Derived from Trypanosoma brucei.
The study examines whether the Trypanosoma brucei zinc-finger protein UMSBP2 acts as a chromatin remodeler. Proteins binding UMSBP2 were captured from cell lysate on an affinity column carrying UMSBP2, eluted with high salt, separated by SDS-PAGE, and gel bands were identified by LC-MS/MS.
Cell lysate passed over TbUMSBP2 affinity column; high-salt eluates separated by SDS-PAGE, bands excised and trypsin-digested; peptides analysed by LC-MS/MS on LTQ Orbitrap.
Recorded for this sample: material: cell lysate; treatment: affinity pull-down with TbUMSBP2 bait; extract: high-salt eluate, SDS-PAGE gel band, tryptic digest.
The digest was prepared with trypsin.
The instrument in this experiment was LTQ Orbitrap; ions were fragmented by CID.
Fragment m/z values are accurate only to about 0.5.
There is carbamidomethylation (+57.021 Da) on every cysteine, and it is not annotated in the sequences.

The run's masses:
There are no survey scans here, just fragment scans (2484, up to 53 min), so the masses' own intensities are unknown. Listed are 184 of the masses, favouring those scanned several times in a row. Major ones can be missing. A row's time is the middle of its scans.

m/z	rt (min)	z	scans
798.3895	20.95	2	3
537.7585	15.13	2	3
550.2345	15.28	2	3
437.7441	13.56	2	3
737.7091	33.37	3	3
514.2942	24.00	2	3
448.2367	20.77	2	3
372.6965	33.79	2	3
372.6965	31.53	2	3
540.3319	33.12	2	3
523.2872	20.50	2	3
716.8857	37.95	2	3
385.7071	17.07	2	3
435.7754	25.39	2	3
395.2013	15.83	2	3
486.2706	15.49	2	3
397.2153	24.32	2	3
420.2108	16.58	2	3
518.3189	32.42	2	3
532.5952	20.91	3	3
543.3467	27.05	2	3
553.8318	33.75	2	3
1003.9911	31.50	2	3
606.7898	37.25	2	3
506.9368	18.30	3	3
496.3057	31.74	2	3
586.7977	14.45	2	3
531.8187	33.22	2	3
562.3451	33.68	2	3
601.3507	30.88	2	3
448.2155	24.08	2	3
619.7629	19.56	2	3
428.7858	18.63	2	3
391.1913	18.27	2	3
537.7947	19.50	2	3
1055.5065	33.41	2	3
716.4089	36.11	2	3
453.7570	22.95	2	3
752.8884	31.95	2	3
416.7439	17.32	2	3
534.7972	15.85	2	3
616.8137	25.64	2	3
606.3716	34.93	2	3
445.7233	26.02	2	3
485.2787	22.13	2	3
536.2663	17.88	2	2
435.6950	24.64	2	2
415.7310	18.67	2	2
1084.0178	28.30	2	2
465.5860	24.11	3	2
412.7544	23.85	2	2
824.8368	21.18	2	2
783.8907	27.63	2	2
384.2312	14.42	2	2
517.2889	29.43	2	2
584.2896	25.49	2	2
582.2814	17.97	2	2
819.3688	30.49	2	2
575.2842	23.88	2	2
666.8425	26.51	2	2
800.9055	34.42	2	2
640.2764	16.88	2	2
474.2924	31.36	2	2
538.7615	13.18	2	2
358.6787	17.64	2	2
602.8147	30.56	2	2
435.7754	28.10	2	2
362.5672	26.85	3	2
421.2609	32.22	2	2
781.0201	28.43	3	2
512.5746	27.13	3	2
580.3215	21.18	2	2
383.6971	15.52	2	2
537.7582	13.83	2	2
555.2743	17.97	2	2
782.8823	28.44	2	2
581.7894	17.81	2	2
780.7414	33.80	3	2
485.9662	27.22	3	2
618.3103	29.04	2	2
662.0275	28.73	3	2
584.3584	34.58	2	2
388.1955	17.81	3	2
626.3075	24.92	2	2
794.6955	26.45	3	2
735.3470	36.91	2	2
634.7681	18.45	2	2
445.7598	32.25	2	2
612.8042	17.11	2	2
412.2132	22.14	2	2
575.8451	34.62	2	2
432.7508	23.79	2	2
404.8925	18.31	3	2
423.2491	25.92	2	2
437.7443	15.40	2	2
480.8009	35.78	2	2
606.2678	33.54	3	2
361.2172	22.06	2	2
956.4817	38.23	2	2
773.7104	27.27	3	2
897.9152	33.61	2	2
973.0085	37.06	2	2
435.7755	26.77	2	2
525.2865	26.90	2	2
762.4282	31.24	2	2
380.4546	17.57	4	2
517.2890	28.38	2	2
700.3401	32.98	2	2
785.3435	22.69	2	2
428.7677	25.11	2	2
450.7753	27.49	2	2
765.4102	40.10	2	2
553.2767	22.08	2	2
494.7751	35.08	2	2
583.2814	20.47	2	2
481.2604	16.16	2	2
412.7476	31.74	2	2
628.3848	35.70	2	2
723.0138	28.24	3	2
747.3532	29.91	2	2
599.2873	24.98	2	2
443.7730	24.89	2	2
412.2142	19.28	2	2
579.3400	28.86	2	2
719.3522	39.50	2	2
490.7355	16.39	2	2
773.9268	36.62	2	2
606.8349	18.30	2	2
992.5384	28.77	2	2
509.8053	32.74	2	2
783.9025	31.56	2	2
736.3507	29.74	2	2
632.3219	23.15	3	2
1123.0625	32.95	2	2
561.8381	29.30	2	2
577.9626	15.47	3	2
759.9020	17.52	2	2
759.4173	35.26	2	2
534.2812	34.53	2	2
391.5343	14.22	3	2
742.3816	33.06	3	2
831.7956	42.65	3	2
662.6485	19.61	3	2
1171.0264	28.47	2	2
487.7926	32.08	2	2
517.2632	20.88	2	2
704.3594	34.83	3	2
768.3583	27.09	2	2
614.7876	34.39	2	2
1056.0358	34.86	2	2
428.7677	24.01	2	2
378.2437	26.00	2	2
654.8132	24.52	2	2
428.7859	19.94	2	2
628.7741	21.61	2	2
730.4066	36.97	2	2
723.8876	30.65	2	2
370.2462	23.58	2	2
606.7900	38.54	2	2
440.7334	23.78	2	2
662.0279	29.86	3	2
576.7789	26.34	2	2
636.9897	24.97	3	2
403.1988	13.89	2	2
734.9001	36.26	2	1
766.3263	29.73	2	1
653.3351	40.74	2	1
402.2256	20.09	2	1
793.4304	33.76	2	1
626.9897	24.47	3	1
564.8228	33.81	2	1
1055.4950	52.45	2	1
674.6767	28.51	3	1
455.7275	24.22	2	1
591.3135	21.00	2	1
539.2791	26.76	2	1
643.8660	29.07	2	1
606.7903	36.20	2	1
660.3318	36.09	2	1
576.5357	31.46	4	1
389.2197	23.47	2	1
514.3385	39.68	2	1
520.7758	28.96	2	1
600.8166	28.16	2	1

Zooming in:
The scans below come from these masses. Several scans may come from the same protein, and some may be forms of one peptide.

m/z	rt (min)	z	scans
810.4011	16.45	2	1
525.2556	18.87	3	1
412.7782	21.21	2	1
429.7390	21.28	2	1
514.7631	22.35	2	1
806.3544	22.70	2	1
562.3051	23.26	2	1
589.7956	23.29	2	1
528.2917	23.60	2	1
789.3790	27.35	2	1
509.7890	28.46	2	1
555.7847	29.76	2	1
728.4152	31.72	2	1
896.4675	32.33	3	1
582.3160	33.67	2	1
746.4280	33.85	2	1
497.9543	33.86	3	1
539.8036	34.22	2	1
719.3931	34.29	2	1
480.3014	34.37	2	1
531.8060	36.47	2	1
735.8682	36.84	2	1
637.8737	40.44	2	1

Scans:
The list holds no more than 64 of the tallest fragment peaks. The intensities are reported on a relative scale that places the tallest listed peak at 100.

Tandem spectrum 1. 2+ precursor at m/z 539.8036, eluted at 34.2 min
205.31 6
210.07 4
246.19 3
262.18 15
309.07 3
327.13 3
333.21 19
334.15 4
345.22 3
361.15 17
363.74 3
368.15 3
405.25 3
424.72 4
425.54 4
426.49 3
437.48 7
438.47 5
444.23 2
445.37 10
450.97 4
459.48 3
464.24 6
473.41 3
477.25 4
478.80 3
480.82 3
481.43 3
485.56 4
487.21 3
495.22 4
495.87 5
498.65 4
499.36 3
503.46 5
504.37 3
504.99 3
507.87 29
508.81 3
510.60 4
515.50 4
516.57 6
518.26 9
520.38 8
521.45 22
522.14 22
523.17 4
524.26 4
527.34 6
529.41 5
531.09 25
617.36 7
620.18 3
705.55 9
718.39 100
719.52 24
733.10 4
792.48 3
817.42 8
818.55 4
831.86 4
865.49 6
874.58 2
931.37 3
Candidates:
- M[Oxidation]GGVPLFTLK, 95%
Protein: Uncharacterized protein (Tb11.01.4370, Q382S8)
Interpreted peaks:
718.39 → y6
817.42 → y7
874.58 → y8
262.18 → b3
333.21 → a4
361.15 → b4 or y3
531.09 → precursor-H2O(2+)
719.52 → y6+i
818.55 → y7+i

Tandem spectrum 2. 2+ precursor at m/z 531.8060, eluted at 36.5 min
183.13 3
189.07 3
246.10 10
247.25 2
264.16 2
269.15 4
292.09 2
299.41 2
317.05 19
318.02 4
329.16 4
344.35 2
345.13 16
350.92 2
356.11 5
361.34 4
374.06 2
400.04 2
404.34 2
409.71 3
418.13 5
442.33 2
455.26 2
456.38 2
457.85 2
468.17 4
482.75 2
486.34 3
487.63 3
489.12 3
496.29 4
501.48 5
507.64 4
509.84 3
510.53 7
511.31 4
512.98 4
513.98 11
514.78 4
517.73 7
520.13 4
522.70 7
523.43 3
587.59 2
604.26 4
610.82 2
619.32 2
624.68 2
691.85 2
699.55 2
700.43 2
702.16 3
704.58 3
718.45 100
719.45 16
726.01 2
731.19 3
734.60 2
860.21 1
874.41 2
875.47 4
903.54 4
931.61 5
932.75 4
Candidates:
- MGGVPLFTLK, 99%
Protein: Uncharacterized protein (Tb11.01.4370, Q382S8)
Interpreted peaks:
361.34 → y3
718.45 → y6
931.61 → y9
189.07 → b2
246.10 → b3
345.13 → b4
317.05 → a4
719.45 → y6+i
932.75 → y9+i

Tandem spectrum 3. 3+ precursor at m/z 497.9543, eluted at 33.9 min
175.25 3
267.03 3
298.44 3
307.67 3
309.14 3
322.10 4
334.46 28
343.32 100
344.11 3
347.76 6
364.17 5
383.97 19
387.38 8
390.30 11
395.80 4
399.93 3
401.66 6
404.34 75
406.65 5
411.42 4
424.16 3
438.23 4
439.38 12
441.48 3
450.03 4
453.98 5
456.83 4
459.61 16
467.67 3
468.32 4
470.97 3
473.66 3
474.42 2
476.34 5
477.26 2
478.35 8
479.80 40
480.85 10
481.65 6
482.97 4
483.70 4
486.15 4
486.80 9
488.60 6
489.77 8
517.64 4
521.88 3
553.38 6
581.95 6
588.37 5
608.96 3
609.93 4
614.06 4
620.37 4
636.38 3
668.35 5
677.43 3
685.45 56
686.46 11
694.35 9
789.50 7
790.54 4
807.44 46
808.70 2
Candidates:
- QHLAPFLPNSVLR, 99%
Protein: Glycine cleavage system P protein (Tb07.43M14.350, Q57V19)
Interpreted peaks:
175.25 → y1
387.38 → y3
588.37 → y5
685.45 → y6
343.32 → y6(2+)
694.35 → b6
807.44 → b7
404.34 → b7(2+)
334.46 → y6-H2O(2+)
686.46 → y6+i

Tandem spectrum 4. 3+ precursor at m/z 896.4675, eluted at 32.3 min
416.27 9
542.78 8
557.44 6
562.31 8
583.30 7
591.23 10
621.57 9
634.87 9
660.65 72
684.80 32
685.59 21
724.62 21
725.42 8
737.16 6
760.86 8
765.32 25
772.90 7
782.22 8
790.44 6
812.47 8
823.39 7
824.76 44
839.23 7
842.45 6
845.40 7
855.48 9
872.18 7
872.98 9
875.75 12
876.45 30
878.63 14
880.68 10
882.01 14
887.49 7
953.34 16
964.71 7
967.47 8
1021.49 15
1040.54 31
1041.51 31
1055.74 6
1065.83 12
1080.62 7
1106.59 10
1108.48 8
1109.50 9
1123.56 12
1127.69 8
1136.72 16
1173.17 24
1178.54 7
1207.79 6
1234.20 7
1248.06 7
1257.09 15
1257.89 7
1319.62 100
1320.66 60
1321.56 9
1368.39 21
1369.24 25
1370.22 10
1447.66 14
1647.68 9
Candidates:
- IRDVTGLDAVSLQPNSGAQGEYAGLR, 90%
Protein: Glycine cleavage system P protein (Tb07.43M14.350, Q57V19)
Interpreted peaks:
416.27 → y4
765.32 → y7
1021.49 → y10
1108.48 → y11
1319.62 → y13
660.65 → y13(2+)
1447.66 → y14
1647.68 → y16
824.76 → y16(2+)
967.47 → y19(2+)
1040.54 → b10
684.80 → b13(2+)
790.44 → b15(2+)
1136.72 → b22(2+)
1257.09 → b25(2+)
562.31 → y5-NH3
876.45 → y8-NH3
1109.50 → b11-H2O
1248.06 → b25-H2O(2+)
842.45 → a8
724.62 → y14(2+) or b14-H2O(2+)
1127.69 → b22-H2O(2+) or b11
1320.66 → y13+i

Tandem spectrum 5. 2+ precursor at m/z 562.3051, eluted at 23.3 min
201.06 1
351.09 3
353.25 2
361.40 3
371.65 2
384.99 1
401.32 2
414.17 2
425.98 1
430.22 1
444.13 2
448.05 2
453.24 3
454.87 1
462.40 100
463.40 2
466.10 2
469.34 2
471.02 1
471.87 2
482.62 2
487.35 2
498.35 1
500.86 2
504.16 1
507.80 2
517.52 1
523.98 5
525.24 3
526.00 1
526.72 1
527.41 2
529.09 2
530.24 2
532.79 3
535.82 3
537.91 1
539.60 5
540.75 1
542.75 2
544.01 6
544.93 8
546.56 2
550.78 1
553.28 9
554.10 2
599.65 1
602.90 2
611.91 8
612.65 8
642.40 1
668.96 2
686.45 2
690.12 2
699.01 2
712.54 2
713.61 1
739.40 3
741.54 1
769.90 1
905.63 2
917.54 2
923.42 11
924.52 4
Candidates:
- LSPSTLTYNK, 80%
Protein: Prolyl endopeptidase (Tb10.6k15.2520, Q38AG2), if the peptide is right
Interpreted peaks:
525.24 → y4
739.40 → y6
923.42 → y8
462.40 → y8(2+)
453.24 → y8-H2O(2+)
553.28 → precursor-H2O(2+)
924.52 → y8+i

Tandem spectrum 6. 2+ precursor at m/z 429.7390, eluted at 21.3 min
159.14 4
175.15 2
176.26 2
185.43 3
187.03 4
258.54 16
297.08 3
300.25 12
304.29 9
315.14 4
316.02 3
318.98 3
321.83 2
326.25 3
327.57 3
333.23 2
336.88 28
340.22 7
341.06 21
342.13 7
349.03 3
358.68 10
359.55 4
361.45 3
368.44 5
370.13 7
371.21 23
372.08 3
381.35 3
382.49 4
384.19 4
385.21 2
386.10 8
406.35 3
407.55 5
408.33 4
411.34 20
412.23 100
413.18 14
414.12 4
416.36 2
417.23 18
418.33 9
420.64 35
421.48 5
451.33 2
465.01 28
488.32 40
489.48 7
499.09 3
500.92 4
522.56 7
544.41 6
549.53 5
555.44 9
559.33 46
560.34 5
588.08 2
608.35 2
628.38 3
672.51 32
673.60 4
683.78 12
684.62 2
Candidates:
- GEIAAIER, 99%
Protein: Glycine cleavage system P protein (Tb07.43M14.350, Q57V19)
Interpreted peaks:
175.15 → y1
304.29 → y2
417.23 → y3
488.32 → y4
559.33 → y5
672.51 → y6
336.88 → y6(2+)
187.03 → b2
300.25 → b3
371.21 → b4
555.44 → b6
159.14 → a2
420.64 → precursor-H2O(2+)
372.08 → b4+i
489.48 → y4+i
560.34 → y5+i
673.60 → y6+i

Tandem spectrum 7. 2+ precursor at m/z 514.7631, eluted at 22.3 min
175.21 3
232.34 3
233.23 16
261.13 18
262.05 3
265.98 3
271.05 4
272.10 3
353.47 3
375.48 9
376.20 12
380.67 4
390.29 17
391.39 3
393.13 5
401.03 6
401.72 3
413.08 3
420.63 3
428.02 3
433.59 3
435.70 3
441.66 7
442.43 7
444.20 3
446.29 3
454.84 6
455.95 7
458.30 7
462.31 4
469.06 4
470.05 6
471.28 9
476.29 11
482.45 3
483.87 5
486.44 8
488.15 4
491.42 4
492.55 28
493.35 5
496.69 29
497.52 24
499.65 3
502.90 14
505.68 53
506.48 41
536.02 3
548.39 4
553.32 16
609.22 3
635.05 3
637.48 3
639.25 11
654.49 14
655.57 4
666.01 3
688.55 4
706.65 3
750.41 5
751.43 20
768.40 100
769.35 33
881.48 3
Candidates:
- FLNTYNTR, 99%
Protein: Retrotransposon hotspot (RHS) protein 1 (Tb927.5.295b, B2ZWB7)
Interpreted peaks:
175.21 → y1
390.29 → y3
553.32 → y4
654.49 → y5
768.40 → y6
881.48 → y7
261.13 → b2
375.48 → b3
476.29 → b4
639.25 → b5
750.41 → y6-H2O
751.43 → y6-NH3
458.30 → b4-H2O
233.23 → a2
505.68 → precursor-H2O(2+)
391.39 → y3+i
655.57 → y5+i
769.35 → y6+i

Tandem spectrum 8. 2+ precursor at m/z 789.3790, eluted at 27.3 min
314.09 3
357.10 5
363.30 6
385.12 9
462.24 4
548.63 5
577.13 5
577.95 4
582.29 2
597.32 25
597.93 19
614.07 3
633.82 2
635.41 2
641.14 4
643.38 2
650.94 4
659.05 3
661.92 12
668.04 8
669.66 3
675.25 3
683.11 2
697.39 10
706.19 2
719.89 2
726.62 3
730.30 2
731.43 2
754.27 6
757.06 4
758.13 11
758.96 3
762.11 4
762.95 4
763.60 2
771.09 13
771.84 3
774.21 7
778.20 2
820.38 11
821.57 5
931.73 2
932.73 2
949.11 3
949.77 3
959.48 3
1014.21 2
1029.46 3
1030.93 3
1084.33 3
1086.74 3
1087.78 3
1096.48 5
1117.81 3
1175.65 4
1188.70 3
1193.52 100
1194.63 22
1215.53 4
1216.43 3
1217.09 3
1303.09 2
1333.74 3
Candidates:
- ALAEPFEGGEDVSTR, 99%
Protein: Uncharacterized protein (Tb11.01.4370, Q382S8)
Interpreted peaks:
363.30 → y3
462.24 → y4
577.13 → y5
706.19 → y6
820.38 → y8
1096.48 → y10
1193.52 → y11
597.32 → y11(2+)
661.92 → y12(2+)
697.39 → y13(2+)
385.12 → b4
1215.53 → b12
357.10 → a4
821.57 → y8+i
1194.63 → y11+i
1216.43 → b12+i

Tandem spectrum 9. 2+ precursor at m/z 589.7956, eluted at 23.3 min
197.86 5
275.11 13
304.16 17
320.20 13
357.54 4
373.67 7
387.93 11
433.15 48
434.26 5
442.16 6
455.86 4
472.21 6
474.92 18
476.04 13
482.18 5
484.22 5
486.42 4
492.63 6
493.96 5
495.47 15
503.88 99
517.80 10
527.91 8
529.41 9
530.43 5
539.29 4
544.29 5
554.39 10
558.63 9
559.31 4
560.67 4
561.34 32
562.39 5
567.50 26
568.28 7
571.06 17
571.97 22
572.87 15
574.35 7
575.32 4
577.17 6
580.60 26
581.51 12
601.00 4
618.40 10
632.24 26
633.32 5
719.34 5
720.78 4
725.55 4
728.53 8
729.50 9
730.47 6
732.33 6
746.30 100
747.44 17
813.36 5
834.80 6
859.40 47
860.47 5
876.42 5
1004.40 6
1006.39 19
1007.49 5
Candidates:
- TAFLNAQEER, 99%
Protein: Uncharacterized protein (Tb11.01.4370, Q382S8)
Interpreted peaks:
304.16 → y2
433.15 → y3
561.34 → y4
632.24 → y5
746.30 → y6
859.40 → y7
1006.39 → y8
503.88 → y8(2+)
539.29 → y9(2+)
320.20 → b3
618.40 → b6
1004.40 → b9
544.29 → y4-NH3
580.60 → precursor-H2O(2+)
434.26 → y3+i
562.39 → y4+i
633.32 → y5+i
747.44 → y6+i
860.47 → y7+i
1007.49 → y8+i

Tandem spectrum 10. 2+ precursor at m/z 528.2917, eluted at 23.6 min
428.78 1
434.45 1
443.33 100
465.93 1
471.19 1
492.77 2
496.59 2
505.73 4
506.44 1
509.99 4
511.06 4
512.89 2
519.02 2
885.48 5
Candidates:
- GLPADNEIVK, 35%
Protein: Uncharacterized protein (Tb11.01.4370, Q382S8), if the peptide is right
Interpreted peaks:
885.48 → y8
443.33 → y8(2+)

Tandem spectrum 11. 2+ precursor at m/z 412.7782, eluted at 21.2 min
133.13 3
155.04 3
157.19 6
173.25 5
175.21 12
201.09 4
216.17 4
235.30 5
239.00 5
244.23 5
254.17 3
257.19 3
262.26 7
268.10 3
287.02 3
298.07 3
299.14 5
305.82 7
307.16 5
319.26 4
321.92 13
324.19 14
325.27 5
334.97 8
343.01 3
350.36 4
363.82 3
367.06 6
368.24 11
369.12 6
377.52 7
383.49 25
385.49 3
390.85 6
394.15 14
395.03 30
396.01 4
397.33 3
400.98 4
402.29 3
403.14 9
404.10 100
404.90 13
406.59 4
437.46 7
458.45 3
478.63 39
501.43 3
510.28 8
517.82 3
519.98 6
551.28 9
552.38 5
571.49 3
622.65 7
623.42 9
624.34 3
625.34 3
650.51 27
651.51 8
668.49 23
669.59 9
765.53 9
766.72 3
Candidates: not identified

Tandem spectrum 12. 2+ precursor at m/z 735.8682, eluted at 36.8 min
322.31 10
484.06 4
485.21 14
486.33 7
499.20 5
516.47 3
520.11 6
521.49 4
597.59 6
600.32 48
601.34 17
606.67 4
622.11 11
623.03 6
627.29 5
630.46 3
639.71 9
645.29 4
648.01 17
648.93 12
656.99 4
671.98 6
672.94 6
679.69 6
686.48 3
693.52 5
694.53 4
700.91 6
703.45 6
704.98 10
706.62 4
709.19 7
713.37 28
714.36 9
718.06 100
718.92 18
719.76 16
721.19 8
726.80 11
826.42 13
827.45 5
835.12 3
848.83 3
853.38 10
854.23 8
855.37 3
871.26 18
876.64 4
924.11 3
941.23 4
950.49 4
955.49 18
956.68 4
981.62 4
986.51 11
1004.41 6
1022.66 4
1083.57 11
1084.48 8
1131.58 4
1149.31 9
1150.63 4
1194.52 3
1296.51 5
Candidates:
- GTTQQELLDYFR, 99%
Protein: RNA-binding protein, putative (Tb10.70.3950, Q38BP9)
Interpreted peaks:
322.31 → y2
485.21 → y3
600.32 → y4
713.37 → y5
826.42 → y6
955.49 → y7
1083.57 → y8
656.99 → y10(2+)
645.29 → b6
986.51 → b9
1296.51 → b11
1194.52 → y9-NH3
648.01 → y10-H2O(2+)
499.20 → b5-NH3
627.29 → b6-H2O
853.38 → b8-H2O
1131.58 → b10-H2O
726.80 → precursor-H2O(2+)
601.34 → y4+i
714.36 → y5+i
827.45 → y6+i
956.68 → y7+i
1084.48 → y8+i

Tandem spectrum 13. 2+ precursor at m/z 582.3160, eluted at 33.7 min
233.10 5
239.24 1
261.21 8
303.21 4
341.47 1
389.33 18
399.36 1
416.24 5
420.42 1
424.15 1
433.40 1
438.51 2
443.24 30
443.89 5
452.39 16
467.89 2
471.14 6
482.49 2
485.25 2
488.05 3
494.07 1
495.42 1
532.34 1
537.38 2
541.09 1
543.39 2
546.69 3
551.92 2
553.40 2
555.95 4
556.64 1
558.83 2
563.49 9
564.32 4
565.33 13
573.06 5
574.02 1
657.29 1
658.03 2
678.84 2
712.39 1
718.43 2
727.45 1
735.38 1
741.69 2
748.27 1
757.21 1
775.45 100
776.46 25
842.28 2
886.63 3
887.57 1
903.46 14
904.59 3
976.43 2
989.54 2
Candidates:
- FLQPDFLQR, 99%
Protein: Uncharacterized protein (Tb11.01.4370, Q382S8)
Interpreted peaks:
303.21 → y2
416.24 → y3
563.49 → y4
775.45 → y6
903.46 → y7
452.39 → y7(2+)
261.21 → b2
389.33 → b3
989.54 → b8
443.24 → y7-H2O(2+)
233.10 → a2
564.32 → y4+i
776.46 → y6+i
904.59 → y7+i

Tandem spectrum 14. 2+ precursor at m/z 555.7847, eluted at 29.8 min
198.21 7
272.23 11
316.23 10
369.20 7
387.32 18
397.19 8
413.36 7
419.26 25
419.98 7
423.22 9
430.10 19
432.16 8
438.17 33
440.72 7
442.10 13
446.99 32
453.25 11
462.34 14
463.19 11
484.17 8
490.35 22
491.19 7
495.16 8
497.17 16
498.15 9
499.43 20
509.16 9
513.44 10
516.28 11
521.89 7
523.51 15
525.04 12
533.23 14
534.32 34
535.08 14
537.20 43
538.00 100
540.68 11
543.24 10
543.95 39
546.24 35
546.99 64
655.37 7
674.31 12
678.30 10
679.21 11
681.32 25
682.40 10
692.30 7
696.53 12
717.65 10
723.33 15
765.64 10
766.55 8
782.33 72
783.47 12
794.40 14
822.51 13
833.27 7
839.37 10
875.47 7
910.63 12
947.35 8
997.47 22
Candidates:
- ISQTFDFPR, 99%
Protein: Prolyl endopeptidase (Tb10.6k15.2520, Q38AG2)
Interpreted peaks:
272.23 → y2
419.26 → y3
534.32 → y4
681.32 → y5
782.33 → y6
997.47 → y8
499.43 → y8(2+)
430.10 → b4
692.30 → b6
839.37 → b7
516.28 → y4-H2O
674.31 → b6-H2O
546.99 → precursor-H2O(2+)
682.40 → y5+i
783.47 → y6+i

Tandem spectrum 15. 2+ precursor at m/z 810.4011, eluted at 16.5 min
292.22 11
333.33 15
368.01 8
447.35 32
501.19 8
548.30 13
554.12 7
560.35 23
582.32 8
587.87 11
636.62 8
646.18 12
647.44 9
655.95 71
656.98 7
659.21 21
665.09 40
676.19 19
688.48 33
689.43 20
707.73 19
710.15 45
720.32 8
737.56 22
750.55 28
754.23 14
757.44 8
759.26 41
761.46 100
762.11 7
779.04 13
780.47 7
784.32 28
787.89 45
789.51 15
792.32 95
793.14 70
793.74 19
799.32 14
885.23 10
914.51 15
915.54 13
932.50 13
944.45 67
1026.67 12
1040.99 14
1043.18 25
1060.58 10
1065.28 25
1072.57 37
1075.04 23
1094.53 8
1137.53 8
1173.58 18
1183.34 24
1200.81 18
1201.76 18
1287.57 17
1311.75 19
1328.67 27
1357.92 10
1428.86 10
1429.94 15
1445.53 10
Candidates:
- YQQQQQQQLNSAR, 99%
Protein: Uncharacterized protein (Tb11.01.4370, Q382S8)
Interpreted peaks:
333.33 → y3
447.35 → y4
560.35 → y5
688.48 → y6
944.45 → y8
1072.57 → y9
1200.81 → y10
1328.67 → y11
665.09 → y11(2+)
292.22 → b2
548.30 → b4
676.19 → b5
932.50 → b7
1060.58 → b8
1173.58 → b9
1287.57 → b10
1445.53 → b12
1311.75 → y11-NH3
655.95 → y11-H2O(2+)
659.21 → b5-NH3
914.51 → b7-H2O

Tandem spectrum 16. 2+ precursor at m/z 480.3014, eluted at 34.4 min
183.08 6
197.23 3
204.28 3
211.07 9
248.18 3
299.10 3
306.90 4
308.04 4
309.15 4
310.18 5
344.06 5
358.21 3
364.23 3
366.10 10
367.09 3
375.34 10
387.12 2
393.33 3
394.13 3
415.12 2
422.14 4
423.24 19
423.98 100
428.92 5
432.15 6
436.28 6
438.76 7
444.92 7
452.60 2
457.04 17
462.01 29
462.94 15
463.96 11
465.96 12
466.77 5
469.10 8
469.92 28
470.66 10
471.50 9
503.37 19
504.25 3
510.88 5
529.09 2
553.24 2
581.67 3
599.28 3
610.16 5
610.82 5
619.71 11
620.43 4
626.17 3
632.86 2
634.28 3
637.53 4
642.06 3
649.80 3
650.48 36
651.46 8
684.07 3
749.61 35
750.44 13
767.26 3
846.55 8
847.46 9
Candidates:
- LPVFAALTK, 99%
Protein: Glycine cleavage system P protein (Tb07.43M14.350, Q57V19)
Interpreted peaks:
248.18 → y2
503.37 → y5
650.48 → y6
749.61 → y7
375.34 → y7(2+)
846.55 → y8
423.98 → y8(2+)
211.07 → b2
310.18 → b3
599.28 → b6
504.25 → y5+i
651.46 → y6+i
750.44 → y7+i

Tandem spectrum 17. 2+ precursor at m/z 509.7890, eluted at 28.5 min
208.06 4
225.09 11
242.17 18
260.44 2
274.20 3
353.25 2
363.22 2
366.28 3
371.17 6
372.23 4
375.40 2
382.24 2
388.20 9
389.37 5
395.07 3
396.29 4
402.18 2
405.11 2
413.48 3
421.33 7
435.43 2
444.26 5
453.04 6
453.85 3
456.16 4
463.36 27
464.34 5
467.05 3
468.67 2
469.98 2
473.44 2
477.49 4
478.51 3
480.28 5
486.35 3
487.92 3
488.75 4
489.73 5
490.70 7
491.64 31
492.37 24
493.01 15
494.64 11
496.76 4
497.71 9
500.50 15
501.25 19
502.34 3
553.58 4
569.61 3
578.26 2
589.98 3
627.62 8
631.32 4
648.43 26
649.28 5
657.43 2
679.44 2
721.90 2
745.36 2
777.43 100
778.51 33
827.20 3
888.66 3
Candidates:
- LQEFINVR, 99%
Protein: Uncharacterized protein (Tb11.01.4370, Q382S8)
Interpreted peaks:
274.20 → y2
388.20 → y3
648.43 → y5
777.43 → y6
242.17 → b2
745.36 → b6
225.09 → b2-NH3
353.25 → b3-H2O
649.28 → y5+i
778.51 → y6+i

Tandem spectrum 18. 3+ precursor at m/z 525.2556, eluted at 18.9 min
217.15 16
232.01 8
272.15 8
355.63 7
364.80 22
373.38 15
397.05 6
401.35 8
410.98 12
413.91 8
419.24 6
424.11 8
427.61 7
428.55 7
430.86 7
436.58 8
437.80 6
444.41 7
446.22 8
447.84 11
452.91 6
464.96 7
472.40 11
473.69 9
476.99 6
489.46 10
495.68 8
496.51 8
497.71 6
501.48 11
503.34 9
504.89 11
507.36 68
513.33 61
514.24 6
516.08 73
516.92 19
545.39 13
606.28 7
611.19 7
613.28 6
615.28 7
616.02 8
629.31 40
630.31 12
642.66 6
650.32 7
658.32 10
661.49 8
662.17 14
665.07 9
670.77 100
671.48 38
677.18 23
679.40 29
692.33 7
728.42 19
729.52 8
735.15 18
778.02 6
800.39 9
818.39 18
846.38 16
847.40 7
Candidates:
- SEQKPFEVDEHTK, 95%
Protein: Uncharacterized protein (Tb11.01.4370, Q382S8)
Interpreted peaks:
629.31 → y5
728.42 → y6
364.80 → y6(2+)
615.28 → y10(2+)
679.40 → y11(2+)
217.15 → b2
846.38 → b7
424.11 → b7(2+)
473.69 → b8(2+)
630.31 → y5+i
729.52 → y6+i
847.40 → b7+i

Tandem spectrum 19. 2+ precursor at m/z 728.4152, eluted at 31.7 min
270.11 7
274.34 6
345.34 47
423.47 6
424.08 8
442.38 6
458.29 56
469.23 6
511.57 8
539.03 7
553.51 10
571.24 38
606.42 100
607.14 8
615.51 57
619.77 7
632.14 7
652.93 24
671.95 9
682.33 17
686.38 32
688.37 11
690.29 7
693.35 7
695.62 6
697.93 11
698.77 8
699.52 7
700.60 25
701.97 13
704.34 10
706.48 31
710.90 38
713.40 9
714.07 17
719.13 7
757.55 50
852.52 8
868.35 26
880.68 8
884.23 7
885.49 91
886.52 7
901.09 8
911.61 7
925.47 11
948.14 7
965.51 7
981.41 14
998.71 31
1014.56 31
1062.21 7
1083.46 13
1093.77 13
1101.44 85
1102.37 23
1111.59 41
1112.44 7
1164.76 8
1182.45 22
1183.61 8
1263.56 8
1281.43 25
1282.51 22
Candidates:
- LLQSEQADLLAVR, 99%
Protein: Uncharacterized protein (Tb11.01.4370, Q382S8)
Interpreted peaks:
274.34 → y2
345.34 → y3
458.29 → y4
686.38 → y6
757.55 → y7
885.49 → y8
1014.56 → y9
1101.44 → y10
615.51 → y11(2+)
671.95 → y12(2+)
442.38 → b4
998.71 → b9
1111.59 → b10
1182.45 → b11
424.08 → b4-H2O
682.33 → b6-NH3
868.35 → b8-NH3
981.41 → b9-NH3
1093.77 → b10-H2O
1164.76 → b11-H2O
1263.56 → b12-H2O
553.51 → y5-H2O or b5-H2O
571.24 → b5 or y5
1083.46 → y10-H2O or a10
886.52 → y8+i
1102.37 → y10+i
1112.44 → b10+i
1183.61 → b11+i

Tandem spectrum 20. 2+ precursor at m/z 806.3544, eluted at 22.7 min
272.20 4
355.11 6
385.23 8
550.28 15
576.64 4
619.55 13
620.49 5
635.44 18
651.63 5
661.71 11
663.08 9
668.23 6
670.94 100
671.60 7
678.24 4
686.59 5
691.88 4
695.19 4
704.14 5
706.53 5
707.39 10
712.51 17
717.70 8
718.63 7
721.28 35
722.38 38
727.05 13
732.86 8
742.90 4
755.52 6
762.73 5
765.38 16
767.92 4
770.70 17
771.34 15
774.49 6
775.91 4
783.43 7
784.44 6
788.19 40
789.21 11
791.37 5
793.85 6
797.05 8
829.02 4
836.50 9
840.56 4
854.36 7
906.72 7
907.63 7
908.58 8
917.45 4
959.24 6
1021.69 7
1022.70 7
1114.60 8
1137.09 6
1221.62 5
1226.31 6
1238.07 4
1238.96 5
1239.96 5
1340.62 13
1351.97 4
Candidates:
- GITPEDYASQCNEK, 99%
Protein: Glycine cleavage system P protein (Tb07.43M14.350, Q57V19)
Interpreted peaks:
550.28 → y4
678.24 → y5
765.38 → y6
836.50 → y7
1114.60 → y9
1340.62 → y11
670.94 → y11(2+)
721.28 → y12(2+)
272.20 → b3
712.51 → y12-H2O(2+)

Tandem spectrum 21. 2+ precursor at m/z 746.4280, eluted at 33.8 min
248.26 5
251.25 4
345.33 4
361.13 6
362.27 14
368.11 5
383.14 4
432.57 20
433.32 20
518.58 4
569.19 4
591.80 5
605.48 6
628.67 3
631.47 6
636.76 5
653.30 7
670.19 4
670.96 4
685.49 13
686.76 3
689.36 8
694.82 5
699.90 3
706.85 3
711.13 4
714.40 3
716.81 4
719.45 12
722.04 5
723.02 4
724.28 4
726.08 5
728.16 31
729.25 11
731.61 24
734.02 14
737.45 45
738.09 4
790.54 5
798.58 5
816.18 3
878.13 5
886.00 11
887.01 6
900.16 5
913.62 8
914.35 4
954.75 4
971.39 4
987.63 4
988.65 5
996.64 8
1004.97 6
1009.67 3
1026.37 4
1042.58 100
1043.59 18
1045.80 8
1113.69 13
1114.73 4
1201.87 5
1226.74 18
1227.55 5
Candidates:
- QHLAPFLPNSVLR, 90%
Protein: Glycine cleavage system P protein (Tb07.43M14.350, Q57V19)
Interpreted peaks:
685.49 → y6
798.58 → y7
1042.58 → y9
1113.69 → y10
1226.74 → y11
248.26 → b2-H2O
361.13 → b3-H2O
362.27 → b3-NH3
433.32 → b4-NH3
790.54 → b7-NH3
737.45 → precursor-H2O(2+)
1043.59 → y9+i
1114.73 → y10+i
1227.55 → y11+i

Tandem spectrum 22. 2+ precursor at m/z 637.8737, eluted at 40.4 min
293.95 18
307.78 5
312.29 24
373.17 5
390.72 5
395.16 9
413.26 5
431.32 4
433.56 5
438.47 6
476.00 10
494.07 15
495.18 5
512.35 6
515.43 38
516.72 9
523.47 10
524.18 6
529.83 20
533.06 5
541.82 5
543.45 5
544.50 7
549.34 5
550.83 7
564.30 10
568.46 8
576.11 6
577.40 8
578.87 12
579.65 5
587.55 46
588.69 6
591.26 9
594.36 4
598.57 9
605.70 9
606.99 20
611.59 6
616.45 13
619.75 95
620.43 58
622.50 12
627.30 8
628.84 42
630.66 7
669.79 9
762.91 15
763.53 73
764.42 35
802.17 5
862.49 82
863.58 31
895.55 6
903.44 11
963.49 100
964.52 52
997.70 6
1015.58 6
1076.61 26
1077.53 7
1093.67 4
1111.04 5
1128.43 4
Candidates:
- TPLTVFNELIK, 99%
Protein: Uncharacterized protein (Tb11.01.4370, Q382S8)
Interpreted peaks:
616.45 → y5
763.53 → y6
862.49 → y7
963.49 → y8
1076.61 → y9
587.55 → y10(2+)
312.29 → b3
413.26 → b4
512.35 → b5
1015.58 → b9
529.83 → y9-H2O(2+)
395.16 → b4-H2O
997.70 → b9-H2O
628.84 → precursor-H2O(2+)
764.42 → y6+i
863.58 → y7+i
964.52 → y8+i
1077.53 → y9+i

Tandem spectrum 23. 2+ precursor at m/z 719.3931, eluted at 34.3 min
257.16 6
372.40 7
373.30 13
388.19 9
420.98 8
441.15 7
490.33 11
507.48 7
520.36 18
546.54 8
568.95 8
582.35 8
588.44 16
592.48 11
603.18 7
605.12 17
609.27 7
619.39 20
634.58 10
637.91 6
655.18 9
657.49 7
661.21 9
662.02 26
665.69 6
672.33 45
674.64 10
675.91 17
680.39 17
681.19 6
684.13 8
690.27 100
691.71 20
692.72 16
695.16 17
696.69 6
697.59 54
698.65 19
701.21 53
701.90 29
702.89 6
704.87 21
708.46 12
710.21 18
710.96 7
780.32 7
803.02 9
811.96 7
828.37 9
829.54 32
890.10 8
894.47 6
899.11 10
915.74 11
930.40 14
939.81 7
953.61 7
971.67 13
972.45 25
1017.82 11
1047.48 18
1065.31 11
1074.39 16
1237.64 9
Candidates:
- SLYGSTVPIFPTR, 99%
Protein: RNA-binding protein, putative (Tb10.70.3950, Q38BP9)
Interpreted peaks:
373.30 → y3
520.36 → y4
829.54 → y7
1237.64 → y11
619.39 → y11(2+)
675.91 → y12(2+)
609.27 → b6
708.46 → b7
490.33 → b5-H2O
680.39 → a7

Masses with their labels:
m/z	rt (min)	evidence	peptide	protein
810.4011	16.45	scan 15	YQQQQQQQLNSAR	Uncharacterized protein (Q382S8)
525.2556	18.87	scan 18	SEQKPFEVDEHTK	Uncharacterized protein (Q382S8)
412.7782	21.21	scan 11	unknown	-
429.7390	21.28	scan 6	GEIAAIER	Tb07.43M14.350
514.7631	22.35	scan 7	FLNTYNTR	Tb927.5.295b
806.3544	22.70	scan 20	GITPEDYASQCNEK	Tb07.43M14.350
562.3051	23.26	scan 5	LSPSTLTYNK (uncertain)	Prolyl endopeptidase (Q38AG2), if the peptide is right
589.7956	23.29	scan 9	TAFLNAQEER	Uncharacterized protein (Q382S8)
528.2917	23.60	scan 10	GLPADNEIVK (only a guess)	Uncharacterized protein (Q382S8), if the peptide is right
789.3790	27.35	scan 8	ALAEPFEGGEDVSTR	Uncharacterized protein (Q382S8)
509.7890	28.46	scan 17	LQEFINVR	Uncharacterized protein (Q382S8)
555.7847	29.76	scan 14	ISQTFDFPR	Prolyl endopeptidase (Q38AG2)
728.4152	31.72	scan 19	LLQSEQADLLAVR	Uncharacterized protein (Q382S8)
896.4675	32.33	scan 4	IRDVTGLDAVSLQPNSGAQGEYAGLR	Tb07.43M14.350
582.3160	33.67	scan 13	FLQPDFLQR	Uncharacterized protein (Q382S8)
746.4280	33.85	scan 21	QHLAPFLPNSVLR	Tb07.43M14.350
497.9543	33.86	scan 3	QHLAPFLPNSVLR	Tb07.43M14.350
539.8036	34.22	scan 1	M[Oxidation]GGVPLFTLK	Uncharacterized protein (Q382S8)
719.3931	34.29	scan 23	SLYGSTVPIFPTR	RNA-binding protein, putative (Q38BP9)
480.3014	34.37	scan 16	LPVFAALTK	Tb07.43M14.350
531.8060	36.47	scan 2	MGGVPLFTLK	Uncharacterized protein (Q382S8)
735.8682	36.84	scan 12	GTTQQELLDYFR	RNA-binding protein, putative (Q38BP9)
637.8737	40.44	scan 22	TPLTVFNELIK	Uncharacterized protein (Q382S8)

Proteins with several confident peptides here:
- Scans 1, 2, 8, 9, 13, 15, 17, 18, 19 and 22: 9 peptides of Uncharacterized protein (Tb11.01.4370, Q382S8). These scans cover residues 38-50, 184-206, 243-250, 272-286, 471-480, 632-644, 713-721 and 741-751 of its 806 residues. Scan 10 may belong here too.
- Scans 3, 4, 6, 16, 20 and 21: 5 peptides of Glycine cleavage system P protein (Tb07.43M14.350, Q57V19). These scans cover residues 407-420, 457-465, 566-591, 738-750 and 890-897 of its 970 residues.
- Scans 12 and 23: 2 peptides of RNA-binding protein, putative (Tb10.70.3950, Q38BP9). These scans cover residues 298-309 and 578-590 of its 878 residues.